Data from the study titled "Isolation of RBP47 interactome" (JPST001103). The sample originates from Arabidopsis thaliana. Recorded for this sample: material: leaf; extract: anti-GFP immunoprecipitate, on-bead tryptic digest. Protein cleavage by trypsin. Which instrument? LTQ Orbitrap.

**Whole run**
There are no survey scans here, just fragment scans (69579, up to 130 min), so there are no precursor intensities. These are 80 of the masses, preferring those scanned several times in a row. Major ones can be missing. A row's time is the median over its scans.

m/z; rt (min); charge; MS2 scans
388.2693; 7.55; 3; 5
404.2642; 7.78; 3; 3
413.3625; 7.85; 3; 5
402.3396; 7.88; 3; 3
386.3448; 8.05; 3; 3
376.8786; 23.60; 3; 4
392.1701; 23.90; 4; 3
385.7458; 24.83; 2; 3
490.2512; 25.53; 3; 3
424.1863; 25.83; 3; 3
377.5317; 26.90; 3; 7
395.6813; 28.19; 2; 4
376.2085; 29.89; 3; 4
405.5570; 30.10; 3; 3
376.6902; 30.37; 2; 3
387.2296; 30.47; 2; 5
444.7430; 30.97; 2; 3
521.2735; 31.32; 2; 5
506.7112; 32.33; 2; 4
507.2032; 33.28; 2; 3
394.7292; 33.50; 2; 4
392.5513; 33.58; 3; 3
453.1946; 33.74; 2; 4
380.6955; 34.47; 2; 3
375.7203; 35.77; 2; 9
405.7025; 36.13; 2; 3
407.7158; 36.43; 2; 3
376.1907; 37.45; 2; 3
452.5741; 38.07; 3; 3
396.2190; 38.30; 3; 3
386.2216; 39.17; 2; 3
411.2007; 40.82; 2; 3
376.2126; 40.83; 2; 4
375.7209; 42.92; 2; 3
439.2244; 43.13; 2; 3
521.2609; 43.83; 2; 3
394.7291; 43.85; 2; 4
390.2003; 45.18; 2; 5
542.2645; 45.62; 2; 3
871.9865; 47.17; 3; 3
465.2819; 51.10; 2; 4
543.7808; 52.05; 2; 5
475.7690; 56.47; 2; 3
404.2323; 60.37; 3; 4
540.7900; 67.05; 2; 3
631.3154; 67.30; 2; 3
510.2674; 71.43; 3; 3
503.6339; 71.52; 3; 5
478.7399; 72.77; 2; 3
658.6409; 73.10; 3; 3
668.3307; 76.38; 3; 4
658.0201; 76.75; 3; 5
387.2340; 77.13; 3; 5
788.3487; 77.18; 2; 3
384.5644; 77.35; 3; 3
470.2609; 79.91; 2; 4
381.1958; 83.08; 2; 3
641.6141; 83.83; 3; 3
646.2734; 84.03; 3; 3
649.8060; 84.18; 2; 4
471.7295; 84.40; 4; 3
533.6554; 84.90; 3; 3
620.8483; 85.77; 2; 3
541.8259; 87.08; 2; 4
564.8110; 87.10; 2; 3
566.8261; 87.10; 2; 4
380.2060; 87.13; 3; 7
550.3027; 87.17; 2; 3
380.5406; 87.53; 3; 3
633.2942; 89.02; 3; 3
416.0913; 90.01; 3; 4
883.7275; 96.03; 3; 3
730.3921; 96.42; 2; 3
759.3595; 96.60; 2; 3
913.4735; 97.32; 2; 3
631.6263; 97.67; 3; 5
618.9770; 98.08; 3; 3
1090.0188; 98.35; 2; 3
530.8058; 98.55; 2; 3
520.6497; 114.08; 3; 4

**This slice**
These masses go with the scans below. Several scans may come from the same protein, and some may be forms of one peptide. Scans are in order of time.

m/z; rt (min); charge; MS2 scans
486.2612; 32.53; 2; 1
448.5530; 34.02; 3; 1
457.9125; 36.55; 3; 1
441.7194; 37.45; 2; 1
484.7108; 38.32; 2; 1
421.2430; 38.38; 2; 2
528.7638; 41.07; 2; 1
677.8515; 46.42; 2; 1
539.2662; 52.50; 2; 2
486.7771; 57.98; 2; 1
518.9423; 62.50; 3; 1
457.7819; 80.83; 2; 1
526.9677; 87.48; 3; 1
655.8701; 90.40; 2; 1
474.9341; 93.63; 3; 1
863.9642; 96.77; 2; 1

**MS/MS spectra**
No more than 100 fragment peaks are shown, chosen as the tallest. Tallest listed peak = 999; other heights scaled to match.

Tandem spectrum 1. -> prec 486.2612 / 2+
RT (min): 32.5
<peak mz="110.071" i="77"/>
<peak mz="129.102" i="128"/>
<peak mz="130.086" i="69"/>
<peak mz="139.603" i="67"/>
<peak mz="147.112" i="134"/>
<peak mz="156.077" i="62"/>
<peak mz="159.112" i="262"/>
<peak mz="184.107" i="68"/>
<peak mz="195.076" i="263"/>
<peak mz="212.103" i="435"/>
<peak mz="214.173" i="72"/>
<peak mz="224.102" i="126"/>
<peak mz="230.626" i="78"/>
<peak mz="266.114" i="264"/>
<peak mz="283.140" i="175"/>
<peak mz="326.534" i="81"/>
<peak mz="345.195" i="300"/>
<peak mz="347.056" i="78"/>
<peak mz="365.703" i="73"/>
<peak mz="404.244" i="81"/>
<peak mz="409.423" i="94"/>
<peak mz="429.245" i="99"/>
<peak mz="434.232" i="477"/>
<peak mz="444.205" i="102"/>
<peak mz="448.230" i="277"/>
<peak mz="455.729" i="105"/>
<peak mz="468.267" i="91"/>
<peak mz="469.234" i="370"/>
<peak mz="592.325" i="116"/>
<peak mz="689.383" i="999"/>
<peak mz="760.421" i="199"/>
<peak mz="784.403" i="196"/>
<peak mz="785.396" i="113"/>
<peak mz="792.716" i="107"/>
Assigned peaks:
mz,ion
147.112,y1 +K
592.325,y6
689.383,y7 +P
345.195,y7^2
760.421,y8 +A
429.245,y9^2 +P
212.103,b2 +NP
283.140,b3 +A
129.102,y1-H2O
130.086,y1-NH3
195.076,b2-NH3
266.114,b3-NH3
184.107,a2
Shortlist:
* NPAPSTSAVK (99%)

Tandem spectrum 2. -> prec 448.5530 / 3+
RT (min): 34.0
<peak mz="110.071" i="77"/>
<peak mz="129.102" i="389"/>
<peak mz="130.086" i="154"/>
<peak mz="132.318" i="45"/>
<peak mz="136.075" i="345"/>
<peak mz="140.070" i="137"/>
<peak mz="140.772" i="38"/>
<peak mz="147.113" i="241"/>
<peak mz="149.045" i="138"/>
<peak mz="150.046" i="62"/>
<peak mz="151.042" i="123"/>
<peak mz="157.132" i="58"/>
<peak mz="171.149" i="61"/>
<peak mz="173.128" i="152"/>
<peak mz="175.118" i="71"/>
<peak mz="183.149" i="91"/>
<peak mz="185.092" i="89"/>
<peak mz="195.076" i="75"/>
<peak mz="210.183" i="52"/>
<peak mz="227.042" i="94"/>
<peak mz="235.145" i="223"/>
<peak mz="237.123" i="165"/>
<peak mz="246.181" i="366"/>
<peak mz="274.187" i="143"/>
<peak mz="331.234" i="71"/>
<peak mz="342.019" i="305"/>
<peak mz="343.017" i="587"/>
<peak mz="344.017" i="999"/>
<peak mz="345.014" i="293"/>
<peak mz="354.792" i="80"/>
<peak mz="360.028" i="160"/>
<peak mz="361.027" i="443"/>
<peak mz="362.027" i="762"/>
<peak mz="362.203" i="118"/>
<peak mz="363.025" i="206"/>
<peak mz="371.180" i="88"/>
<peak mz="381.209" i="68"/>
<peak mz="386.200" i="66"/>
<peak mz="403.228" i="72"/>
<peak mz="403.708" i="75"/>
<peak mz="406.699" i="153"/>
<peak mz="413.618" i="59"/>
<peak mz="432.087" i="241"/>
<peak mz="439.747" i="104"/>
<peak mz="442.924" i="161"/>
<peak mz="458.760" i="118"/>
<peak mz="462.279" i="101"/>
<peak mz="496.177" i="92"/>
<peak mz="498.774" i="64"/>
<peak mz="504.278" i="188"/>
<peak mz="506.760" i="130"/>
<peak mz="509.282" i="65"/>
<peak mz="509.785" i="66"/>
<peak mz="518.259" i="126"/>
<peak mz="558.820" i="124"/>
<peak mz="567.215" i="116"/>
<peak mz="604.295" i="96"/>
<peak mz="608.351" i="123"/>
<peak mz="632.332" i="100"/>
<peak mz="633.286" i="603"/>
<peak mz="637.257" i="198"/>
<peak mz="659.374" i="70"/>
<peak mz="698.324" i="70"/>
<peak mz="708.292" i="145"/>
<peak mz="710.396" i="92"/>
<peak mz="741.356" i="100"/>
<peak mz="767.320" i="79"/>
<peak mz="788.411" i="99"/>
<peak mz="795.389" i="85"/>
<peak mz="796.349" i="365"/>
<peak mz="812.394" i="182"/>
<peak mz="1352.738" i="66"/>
Assigned peaks:
mz,ion
147.113,y1 +K
246.181,y2 +V
604.295,y5 +NED
741.356,y6 +H
371.180,y6^2
812.394,y7 +A
406.699,y7^2
506.760,y9^2 +SI
129.102,y1-H2O
130.086,y1-NH3
110.071,immonium H
Shortlist:
* ETTSIAHNEDVK (90%)
Probably co-isolated: VYDDEVR, 2+, precursor 448.21. Ions: y1 175.118, y2 274.187, y3 403.228, y4 518.259, y5 633.286, y6 796.349

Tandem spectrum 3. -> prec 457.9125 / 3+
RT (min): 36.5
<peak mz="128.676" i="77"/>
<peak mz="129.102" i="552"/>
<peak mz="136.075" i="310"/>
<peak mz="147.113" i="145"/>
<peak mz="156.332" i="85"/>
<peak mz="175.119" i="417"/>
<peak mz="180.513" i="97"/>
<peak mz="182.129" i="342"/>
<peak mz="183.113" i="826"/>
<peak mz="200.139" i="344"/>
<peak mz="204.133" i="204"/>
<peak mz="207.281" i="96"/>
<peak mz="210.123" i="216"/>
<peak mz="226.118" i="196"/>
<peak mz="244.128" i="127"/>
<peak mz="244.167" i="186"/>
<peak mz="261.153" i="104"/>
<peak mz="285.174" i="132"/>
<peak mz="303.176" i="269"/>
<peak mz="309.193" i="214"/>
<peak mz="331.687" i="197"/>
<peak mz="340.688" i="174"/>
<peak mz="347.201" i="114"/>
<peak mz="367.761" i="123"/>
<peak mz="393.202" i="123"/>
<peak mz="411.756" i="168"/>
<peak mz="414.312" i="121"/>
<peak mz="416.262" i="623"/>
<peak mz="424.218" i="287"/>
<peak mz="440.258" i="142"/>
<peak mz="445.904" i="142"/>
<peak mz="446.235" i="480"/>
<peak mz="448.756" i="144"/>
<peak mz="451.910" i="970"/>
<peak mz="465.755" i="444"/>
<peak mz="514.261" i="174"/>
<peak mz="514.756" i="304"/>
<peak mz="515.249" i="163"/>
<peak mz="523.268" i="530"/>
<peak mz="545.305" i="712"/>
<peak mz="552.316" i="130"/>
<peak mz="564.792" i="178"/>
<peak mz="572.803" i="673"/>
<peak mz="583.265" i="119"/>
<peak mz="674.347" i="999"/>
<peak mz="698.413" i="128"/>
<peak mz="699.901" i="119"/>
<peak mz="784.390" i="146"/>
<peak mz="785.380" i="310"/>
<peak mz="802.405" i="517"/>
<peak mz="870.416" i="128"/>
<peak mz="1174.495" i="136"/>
Assigned peaks:
mz,ion
175.119,y1 +R
303.176,y2 +Q
416.262,y3 +L
545.305,y4 +E
674.347,y5 +E
802.405,y6 +Q
465.755,y7^2 +K
523.268,y8^2 +D
572.803,y9^2 +V
784.390,y6-H2O
785.380,y6-NH3
514.261,y8-H2O^2
514.756,y8-NH3^2
210.123,b2-H2O
309.193,b3-H2O
424.218,b4-H2O
552.316,b5-H2O
340.688,b6-H2O^2
200.139,a2
451.910,prec-H2O^3
244.128,int DK
515.249,int KQEE
Shortlist:
* QVVDKQEELQR (99%)

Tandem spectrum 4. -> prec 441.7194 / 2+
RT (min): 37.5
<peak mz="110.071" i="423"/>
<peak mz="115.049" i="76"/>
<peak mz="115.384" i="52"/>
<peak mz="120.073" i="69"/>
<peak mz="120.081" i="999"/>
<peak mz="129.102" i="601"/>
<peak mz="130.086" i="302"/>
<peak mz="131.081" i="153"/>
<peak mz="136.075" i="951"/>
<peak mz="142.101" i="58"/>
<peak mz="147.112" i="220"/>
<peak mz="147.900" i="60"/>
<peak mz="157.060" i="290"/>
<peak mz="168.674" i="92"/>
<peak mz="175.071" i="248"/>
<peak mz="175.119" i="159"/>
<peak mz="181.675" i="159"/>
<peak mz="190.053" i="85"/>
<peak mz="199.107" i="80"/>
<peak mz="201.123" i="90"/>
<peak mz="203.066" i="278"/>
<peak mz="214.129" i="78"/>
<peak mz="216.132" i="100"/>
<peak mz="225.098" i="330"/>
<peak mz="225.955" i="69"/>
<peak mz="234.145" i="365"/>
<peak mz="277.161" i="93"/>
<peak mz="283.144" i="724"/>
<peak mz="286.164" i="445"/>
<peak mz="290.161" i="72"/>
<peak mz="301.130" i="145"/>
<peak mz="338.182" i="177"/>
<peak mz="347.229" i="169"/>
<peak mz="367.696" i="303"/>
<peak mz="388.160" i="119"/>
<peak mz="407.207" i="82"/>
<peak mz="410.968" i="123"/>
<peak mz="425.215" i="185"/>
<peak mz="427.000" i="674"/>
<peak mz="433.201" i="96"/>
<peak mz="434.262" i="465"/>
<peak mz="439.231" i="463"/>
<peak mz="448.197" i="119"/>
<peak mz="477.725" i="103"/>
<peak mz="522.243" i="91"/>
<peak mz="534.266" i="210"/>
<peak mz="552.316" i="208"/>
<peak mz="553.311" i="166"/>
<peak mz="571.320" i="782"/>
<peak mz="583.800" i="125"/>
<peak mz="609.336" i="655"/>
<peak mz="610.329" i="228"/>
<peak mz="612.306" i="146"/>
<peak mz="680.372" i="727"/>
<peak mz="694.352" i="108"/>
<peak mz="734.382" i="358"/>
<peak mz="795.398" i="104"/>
Assigned peaks:
mz,ion
175.119,y1 +R
338.182,y2 +Y
439.231,y3 +T
552.316,y4 +I
609.336,y5 +G
680.372,y6 +A
795.398,y7 +D
203.066,b2 +SD
175.071,a2
433.201,prec-NH3^2
136.075,immonium Y
Shortlist:
* SDAGITYR (99%)
Probably co-isolated: FYHSLSK, 2+, precursor 441.23. Ions: y1 147.112, y2 234.145, y3 347.229, y4 434.262, b3 448.197, y5 571.320, y6 734.382

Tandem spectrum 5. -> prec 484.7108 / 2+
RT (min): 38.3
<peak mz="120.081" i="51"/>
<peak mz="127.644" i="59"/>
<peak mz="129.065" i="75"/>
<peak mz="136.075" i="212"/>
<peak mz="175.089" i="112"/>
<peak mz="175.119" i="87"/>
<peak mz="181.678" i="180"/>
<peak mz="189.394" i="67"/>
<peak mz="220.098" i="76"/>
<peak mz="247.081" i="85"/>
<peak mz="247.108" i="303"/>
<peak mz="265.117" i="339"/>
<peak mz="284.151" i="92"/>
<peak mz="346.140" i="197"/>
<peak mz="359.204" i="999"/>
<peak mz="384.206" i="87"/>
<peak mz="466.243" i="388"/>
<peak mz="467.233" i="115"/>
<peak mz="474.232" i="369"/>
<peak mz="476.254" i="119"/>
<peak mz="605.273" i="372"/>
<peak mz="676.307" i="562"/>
Assigned peaks:
mz,ion
175.119,y1 +R
359.204,y3 +PS
474.232,y4 +D
605.273,y5 +M
676.307,y6 +A
346.140,b3-H2O
265.117,a2
136.075,immonium Y
Shortlist:
* EYAMDPSR (99%)

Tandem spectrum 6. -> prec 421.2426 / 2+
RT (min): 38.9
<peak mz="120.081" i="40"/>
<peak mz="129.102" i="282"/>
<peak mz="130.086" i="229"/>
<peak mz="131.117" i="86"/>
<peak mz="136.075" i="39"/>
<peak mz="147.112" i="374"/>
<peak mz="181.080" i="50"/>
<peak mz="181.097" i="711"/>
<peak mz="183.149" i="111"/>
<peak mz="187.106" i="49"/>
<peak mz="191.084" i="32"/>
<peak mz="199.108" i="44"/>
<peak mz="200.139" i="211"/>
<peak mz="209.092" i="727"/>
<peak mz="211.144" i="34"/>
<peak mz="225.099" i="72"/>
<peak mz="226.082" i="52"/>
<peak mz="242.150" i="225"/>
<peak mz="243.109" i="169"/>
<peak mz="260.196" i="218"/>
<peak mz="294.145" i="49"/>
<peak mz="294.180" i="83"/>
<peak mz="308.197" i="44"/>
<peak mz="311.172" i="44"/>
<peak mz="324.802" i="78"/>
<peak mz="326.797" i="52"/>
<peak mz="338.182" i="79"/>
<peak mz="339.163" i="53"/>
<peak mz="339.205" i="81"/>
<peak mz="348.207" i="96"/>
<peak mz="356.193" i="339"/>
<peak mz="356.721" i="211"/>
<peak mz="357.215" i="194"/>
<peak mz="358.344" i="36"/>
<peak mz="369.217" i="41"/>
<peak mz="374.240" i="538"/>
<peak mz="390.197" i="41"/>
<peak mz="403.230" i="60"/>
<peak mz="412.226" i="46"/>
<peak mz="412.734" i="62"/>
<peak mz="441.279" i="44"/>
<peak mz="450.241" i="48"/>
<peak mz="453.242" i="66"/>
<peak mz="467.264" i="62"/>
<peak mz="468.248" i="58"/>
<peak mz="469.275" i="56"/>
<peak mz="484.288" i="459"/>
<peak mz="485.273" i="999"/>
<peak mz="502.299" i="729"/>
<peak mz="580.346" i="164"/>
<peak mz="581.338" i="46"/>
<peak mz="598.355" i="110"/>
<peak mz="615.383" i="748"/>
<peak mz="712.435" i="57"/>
Assigned peaks:
mz,ion
147.112,y1 +K
260.196,y2 +I
374.240,y3 +N
502.299,y4 +Q
615.383,y5 +I
308.197,y5^2
712.435,y6 +P
356.721,y6^2
468.248,b4
129.102,y1-H2O
130.086,y1-NH3
357.215,y3-NH3
484.288,y4-H2O
485.273,y4-NH3
598.355,y5-NH3
348.207,y6-NH3^2
209.092,b2-H2O
450.241,b4-H2O
199.108,a2
412.734,prec-NH3^2
183.149,int PI-CO
211.144,int PI
242.150,int IQ
243.109,int QN
339.205,int PIQ
356.193,int IQN
469.275,int IQNI
Shortlist:
* EPIQNIK (99%)

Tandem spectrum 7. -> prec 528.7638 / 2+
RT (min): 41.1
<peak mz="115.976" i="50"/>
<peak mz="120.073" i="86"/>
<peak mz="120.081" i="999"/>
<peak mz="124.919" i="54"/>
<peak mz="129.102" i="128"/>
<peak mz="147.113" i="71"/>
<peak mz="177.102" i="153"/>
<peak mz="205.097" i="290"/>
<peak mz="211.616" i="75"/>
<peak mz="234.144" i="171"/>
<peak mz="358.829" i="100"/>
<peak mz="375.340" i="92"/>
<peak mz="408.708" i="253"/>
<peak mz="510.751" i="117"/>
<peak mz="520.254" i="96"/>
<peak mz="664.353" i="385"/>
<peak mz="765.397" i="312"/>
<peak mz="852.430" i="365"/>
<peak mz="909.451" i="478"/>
Assigned peaks:
mz,ion
147.113,y1 +K
234.144,y2 +S
664.353,y6
765.397,y7 +T
852.430,y8 +S
909.451,y9 +G
205.097,b2 +FG
129.102,y1-H2O
177.102,a2
520.254,prec-NH3^2
120.081,immonium F
Shortlist:
* FGSTSETLSK (99%)

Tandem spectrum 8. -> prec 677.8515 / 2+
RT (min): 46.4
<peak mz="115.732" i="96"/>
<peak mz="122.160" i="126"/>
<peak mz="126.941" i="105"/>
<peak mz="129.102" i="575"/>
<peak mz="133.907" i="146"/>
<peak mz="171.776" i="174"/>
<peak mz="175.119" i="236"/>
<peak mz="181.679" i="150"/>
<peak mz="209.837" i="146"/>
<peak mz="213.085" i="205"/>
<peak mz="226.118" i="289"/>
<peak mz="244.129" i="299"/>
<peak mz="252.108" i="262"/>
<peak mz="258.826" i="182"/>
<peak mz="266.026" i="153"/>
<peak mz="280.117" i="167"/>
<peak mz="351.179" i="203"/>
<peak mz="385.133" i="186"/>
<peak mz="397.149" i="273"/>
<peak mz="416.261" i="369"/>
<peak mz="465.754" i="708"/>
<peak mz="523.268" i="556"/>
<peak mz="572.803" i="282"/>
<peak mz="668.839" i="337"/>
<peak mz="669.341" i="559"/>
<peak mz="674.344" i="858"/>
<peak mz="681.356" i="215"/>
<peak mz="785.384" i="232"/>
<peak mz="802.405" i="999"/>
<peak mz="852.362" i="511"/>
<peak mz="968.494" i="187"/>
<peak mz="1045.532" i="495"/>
Compared with scan 3, the neutral mass is about 17.03 Da lighter. The peaks in common include scan 3's y1, y3, y5, y6, y7^2, y8^2 and y9^2.
Assigned peaks:
mz,ion
175.119,y1 +R
416.261,y3 +LQ
674.344,y5 +EE
802.405,y6 +Q
465.754,y7^2 +K
1045.532,y8 +D
523.268,y8^2
572.803,y9^2 +V
681.356,b6
785.384,y6-NH3
669.341,prec-NH3^2
244.129,int DK
Shortlist:
* [Gln->pyro-Glu]-QVVDKQEELQR (99%)

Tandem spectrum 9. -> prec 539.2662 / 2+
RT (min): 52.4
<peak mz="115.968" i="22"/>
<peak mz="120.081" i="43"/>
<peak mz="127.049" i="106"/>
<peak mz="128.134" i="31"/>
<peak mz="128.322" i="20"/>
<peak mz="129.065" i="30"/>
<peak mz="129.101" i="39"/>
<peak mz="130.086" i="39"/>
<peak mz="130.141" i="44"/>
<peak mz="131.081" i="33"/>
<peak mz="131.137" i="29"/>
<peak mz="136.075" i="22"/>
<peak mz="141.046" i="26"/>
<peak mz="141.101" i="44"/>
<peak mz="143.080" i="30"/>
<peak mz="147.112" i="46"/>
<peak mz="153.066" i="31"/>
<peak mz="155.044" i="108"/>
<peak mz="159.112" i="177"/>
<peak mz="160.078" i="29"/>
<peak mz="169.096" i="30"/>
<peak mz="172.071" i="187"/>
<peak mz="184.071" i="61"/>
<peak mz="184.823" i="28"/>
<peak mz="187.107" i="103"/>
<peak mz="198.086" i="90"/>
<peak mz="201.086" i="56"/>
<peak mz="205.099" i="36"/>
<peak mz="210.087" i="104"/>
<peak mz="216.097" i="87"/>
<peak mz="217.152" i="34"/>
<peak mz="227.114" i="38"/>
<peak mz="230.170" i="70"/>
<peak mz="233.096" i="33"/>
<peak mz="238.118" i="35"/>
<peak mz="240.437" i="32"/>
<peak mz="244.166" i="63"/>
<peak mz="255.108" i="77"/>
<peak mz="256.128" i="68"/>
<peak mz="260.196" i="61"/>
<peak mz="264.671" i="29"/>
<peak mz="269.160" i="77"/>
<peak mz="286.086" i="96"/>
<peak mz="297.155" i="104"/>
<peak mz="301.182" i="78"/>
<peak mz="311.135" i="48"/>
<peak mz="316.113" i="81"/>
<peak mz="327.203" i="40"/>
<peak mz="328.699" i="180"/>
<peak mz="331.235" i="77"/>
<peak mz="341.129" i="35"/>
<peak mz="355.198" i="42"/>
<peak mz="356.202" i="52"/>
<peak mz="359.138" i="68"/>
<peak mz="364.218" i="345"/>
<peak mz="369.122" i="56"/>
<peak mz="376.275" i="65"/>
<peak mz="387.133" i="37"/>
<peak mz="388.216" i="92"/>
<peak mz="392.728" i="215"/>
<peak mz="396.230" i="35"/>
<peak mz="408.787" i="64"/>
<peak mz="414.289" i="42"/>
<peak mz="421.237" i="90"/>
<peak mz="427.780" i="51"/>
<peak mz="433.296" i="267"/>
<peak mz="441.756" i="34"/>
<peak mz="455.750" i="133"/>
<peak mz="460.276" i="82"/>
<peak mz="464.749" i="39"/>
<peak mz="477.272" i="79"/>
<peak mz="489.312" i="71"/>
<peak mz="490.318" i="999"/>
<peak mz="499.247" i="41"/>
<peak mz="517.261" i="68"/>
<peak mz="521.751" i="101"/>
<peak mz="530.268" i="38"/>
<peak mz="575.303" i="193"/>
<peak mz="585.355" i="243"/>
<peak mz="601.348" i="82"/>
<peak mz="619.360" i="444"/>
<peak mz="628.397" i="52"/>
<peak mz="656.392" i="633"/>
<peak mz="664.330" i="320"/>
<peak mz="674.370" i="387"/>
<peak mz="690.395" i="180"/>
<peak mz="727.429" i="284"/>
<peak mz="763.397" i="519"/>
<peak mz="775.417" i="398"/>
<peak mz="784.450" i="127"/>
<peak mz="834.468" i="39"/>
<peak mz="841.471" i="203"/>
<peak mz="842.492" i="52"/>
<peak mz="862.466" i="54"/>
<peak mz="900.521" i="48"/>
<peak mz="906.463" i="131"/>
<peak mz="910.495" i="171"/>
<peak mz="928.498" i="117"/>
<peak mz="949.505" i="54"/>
Assigned peaks:
mz,ion
147.112,y1 +K
260.196,y2 +L
331.235,y3 +A
460.276,y4 +E
575.303,y5 +D
674.370,y6 +V
775.417,y7 +T
388.216,y7^2
906.463,y8 +M
172.071,b2 +GN
129.101,y1-H2O
130.086,y1-NH3
155.044,b2-NH3
286.086,b3-NH3
387.133,b4-NH3
Shortlist:
* GNMTVDEALK (99%)

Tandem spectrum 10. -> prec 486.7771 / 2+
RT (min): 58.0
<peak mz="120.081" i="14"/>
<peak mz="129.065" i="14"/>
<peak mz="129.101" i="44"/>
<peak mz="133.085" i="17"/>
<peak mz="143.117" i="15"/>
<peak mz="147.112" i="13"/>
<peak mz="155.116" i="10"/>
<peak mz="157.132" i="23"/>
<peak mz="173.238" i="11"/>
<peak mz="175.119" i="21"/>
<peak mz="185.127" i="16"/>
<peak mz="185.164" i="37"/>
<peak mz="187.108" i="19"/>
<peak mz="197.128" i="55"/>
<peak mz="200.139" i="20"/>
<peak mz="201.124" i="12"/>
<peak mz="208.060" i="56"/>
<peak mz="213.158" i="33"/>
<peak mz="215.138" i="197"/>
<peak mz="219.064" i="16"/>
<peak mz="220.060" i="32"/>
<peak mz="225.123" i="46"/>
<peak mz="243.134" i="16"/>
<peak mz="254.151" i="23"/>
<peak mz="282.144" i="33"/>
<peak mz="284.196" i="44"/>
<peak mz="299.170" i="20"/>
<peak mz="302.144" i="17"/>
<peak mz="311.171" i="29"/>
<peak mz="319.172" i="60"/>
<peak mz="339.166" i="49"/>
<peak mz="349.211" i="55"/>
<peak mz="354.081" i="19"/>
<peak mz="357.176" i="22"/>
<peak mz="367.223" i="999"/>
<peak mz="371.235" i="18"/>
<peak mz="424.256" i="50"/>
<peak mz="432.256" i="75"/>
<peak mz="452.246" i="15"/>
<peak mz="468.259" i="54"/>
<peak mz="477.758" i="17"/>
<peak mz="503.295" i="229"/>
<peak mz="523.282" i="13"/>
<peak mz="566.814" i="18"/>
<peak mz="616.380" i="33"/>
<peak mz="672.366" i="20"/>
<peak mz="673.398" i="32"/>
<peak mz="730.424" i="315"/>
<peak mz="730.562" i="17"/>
Assigned peaks:
mz,ion
175.119,y1 +R
319.172,y3 +SG
432.256,y4 +I
503.295,y5 +A
616.380,y6 +I
673.398,y7 +G
730.424,y8 +G
243.134,b2 +EI
357.176,b4 +GG
302.144,y3-NH3
225.123,b2-H2O
282.144,b3-H2O
339.166,b4-H2O
452.246,b5-H2O
523.282,b6-H2O
215.138,a2
299.170,int GGIA
Shortlist:
* EIGGIAISGR (99%)

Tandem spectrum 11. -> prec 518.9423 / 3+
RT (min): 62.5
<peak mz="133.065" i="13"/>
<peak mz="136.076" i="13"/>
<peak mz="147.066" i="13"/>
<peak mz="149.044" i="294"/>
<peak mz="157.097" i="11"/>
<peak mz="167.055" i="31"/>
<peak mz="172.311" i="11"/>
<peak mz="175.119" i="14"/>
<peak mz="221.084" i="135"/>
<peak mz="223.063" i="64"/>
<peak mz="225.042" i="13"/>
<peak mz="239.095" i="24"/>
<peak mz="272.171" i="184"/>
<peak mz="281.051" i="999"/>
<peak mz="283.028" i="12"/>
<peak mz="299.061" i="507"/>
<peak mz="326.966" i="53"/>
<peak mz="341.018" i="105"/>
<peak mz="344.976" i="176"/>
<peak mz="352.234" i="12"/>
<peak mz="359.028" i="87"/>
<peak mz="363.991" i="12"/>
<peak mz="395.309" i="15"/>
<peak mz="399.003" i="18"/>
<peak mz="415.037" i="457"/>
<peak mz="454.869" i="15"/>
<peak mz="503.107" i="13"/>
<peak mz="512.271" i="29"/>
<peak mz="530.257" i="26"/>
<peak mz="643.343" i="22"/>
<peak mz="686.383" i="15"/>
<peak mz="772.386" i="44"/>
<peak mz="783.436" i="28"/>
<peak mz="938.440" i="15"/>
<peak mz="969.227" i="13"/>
Assigned peaks:
mz,ion
175.119,y1 +R
272.171,y2 +P
686.383,y6
783.436,y7 +P
530.257,b5
643.343,b6 +L
772.386,b7 +E
Shortlist:
* KSNAELEPSVLDPR (90%)

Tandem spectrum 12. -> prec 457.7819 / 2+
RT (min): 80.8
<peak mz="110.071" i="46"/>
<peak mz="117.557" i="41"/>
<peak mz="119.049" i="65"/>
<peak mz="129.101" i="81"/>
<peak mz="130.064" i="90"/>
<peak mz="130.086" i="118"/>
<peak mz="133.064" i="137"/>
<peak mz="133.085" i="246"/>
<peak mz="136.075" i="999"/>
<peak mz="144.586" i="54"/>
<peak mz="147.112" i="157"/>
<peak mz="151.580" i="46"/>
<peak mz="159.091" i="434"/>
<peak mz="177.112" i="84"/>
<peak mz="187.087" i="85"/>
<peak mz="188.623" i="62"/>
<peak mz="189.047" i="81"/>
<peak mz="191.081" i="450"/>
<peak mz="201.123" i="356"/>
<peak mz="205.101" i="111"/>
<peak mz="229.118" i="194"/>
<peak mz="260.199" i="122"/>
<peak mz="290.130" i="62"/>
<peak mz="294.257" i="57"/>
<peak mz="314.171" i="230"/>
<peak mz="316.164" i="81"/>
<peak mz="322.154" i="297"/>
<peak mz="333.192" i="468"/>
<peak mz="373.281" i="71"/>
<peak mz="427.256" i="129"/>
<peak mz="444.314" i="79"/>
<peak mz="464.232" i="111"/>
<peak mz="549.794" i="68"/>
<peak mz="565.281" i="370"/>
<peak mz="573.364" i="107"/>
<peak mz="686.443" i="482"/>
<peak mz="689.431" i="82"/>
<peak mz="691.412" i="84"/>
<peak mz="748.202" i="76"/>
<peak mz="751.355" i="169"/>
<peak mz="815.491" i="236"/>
Assigned peaks:
mz,ion
147.112,y1 +K
260.199,y2 +I
373.281,y3 +L
444.314,y4 +A
573.364,y5 +E
686.443,y6 +I
815.491,y7 +E
229.118,b2 +VE
129.101,y1-H2O
130.086,y1-NH3
201.123,a2
314.171,int IEA
427.256,int IEAL
Shortlist:
* VEIEALIK (99%)

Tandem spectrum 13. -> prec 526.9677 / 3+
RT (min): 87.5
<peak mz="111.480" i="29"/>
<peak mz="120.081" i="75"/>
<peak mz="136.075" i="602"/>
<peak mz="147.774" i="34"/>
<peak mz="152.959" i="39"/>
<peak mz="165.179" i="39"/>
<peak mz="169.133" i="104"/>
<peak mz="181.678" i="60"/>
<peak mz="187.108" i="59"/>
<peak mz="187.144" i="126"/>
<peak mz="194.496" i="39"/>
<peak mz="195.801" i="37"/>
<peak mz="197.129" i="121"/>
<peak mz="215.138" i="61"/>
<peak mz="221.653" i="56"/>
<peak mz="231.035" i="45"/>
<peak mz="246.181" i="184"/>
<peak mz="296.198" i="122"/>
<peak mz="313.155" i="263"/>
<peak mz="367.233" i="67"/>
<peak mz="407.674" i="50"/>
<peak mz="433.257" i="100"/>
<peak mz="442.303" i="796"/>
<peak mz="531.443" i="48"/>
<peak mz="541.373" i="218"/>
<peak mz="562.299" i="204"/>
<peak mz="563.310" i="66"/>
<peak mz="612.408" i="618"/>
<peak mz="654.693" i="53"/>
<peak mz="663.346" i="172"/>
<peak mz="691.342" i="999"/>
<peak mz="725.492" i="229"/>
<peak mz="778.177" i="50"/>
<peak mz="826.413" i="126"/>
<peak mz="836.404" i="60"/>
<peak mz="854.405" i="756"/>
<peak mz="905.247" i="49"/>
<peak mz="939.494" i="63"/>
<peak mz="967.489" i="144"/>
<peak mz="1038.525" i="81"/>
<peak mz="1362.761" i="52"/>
Assigned peaks:
mz,ion
246.181,y2 +VK
442.303,y4 +PV
221.653,y4^2
541.373,y5 +V
612.408,y6 +A
725.492,y7 +L
433.257,b3 +RIY
562.299,b4 +E
691.342,b5 +E
854.405,b6 +Y
967.489,b7 +L
1038.525,b8 +A
663.346,a5
826.413,a6
939.494,a7
169.133,int VP-CO
197.129,int VP
296.198,int VPV
367.233,int AVPV
136.075,immonium Y
Shortlist:
* RIYEEYLAVPVVK (99%)

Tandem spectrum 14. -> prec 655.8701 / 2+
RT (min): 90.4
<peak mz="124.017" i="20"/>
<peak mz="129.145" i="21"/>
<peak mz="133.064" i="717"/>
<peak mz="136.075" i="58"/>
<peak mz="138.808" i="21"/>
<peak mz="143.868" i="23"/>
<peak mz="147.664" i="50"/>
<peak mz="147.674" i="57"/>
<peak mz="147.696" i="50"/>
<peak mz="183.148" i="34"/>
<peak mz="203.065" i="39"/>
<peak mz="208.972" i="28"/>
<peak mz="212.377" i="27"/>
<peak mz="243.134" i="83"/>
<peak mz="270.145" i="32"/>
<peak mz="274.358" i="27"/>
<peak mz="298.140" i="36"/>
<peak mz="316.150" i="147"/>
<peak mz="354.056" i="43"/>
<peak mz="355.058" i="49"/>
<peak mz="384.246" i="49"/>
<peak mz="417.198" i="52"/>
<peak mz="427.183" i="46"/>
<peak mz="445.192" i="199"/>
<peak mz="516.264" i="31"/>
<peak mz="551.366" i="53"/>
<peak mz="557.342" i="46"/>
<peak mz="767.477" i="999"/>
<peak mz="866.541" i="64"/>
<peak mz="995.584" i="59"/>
Assigned peaks:
mz,ion
557.342,y5
767.477,y7 +PI
384.246,y7^2
866.541,y8 +V
995.584,y9 +E
203.065,b2 +SD
316.150,b3 +L
445.192,b4 +E
298.140,b3-H2O
427.183,b4-H2O
417.198,a4
243.134,int LE
551.366,int PIAIR
Shortlist:
* SDLEVPIAIRPT (90%)

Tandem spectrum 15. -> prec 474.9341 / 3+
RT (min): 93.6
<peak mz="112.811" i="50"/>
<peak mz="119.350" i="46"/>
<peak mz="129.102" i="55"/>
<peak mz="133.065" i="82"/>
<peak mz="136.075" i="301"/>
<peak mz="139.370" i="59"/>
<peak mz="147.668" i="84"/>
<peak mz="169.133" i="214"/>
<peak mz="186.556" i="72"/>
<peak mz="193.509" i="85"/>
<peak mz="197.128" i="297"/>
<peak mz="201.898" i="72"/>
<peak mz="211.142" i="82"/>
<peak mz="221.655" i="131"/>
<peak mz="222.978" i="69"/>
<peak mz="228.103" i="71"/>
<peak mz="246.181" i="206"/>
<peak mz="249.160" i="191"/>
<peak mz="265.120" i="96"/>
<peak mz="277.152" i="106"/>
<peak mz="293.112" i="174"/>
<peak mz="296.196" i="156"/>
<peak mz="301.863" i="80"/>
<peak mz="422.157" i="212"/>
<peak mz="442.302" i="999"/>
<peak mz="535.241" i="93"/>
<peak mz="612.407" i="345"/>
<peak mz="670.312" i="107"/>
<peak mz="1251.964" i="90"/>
Relative to scan 13, this peptide measures about 156.10 Da lighter. Recurring here: that scan's y2, y4, y4^2 and y6. Shifted by that mass: scan 13's b3 to 277.152 (b2 here), b5 to 535.241 (b4 here).
Assigned peaks:
mz,ion
246.181,y2 +VK
442.302,y4 +PV
221.655,y4^2
612.407,y6 +AV
277.152,b2 +IY
535.241,b4 +EE
129.102,y1-H2O
249.160,a2
169.133,int VP-CO
197.128,int VP
265.120,int YE-CO
293.112,int YE
296.196,int VPV
422.157,int YEE
136.075,immonium Y
Shortlist:
* IYEEYLAVPVVK (90%)

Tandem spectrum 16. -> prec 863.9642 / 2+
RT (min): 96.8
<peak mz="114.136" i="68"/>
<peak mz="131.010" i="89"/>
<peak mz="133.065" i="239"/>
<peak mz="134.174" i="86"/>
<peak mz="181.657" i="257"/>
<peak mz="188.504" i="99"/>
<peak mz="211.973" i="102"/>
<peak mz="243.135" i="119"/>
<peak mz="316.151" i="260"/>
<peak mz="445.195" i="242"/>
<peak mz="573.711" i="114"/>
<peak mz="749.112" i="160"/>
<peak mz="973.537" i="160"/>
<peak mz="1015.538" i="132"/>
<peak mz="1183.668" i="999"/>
Compared with scan 14, this peptide measures about 416.19 Da heavier. Shared peaks include that scan's b3 and b4. Moved by the same mass: scan 14's y5 to 973.537 (y9 here), y7 to 1183.668 (y11 here).
Assigned peaks:
mz,ion
973.537,y9
1183.668,y11 +PI
316.151,b3 +SDL
445.195,b4 +E
243.135,int LE
Shortlist:
* SDLEVPIAIRPTSETV (90%)

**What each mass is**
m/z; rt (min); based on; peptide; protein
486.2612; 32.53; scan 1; NPAPSTSAVK; SRK2G
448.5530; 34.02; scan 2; ETTSIAHNEDVK; PAT2
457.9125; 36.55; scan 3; QVVDKQEELQR; DF1
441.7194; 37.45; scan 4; SDAGITYR; SBE2.2
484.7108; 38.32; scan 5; EYAMDPSR; NIA2
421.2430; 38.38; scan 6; EPIQNIK; LOX2
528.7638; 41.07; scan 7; FGSTSETLSK; PAT2
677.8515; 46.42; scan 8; [Gln->pyro-Glu]-QVVDKQEELQR; DF1
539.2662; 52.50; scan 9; GNMTVDEALK; LOX2
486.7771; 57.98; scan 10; EIGGIAISGR; CHLD
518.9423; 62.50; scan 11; KSNAELEPSVLDPR; NIA2
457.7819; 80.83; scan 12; VEIEALIK; DF1
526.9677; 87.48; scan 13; RIYEEYLAVPVVK; At3g62120
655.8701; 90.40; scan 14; SDLEVPIAIRPT; At3g62120
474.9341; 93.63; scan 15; IYEEYLAVPVVK; At3g62120
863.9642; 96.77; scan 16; SDLEVPIAIRPTSETV; At3g62120

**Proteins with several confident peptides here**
- Scans 2 and 7: 2 peptides of AP-3 complex subunit beta (PAT2, F4IWW1). These scans cover residues 5-14 and 326-337 of its 1115 residues.
- Scans 3, 8 and 12: 2 peptides of Trihelix transcription factor DF1 (DF1, Q9C6K3). These scans cover residues 264-274 and 412-419 of its 603 residues.
- Scans 5 and 11: 2 peptides of Nitrate reductase [NADH] 2 (NIA2, P11035). These scans cover residues 83-96 and 270-277 of its 917 residues.
- Scans 6 and 9: 2 peptides of Lipoxygenase 2, chloroplastic (LOX2, P38418). These scans cover residues 68-74 and 448-457 of its 896 residues.
- Scans 13, 14, 15 and 16: 4 peptides of Proline--tRNA ligase, cytoplasmic (At3g62120, Q9M1R2). These scans cover residues 143-158 and 228-240 of its 530 residues.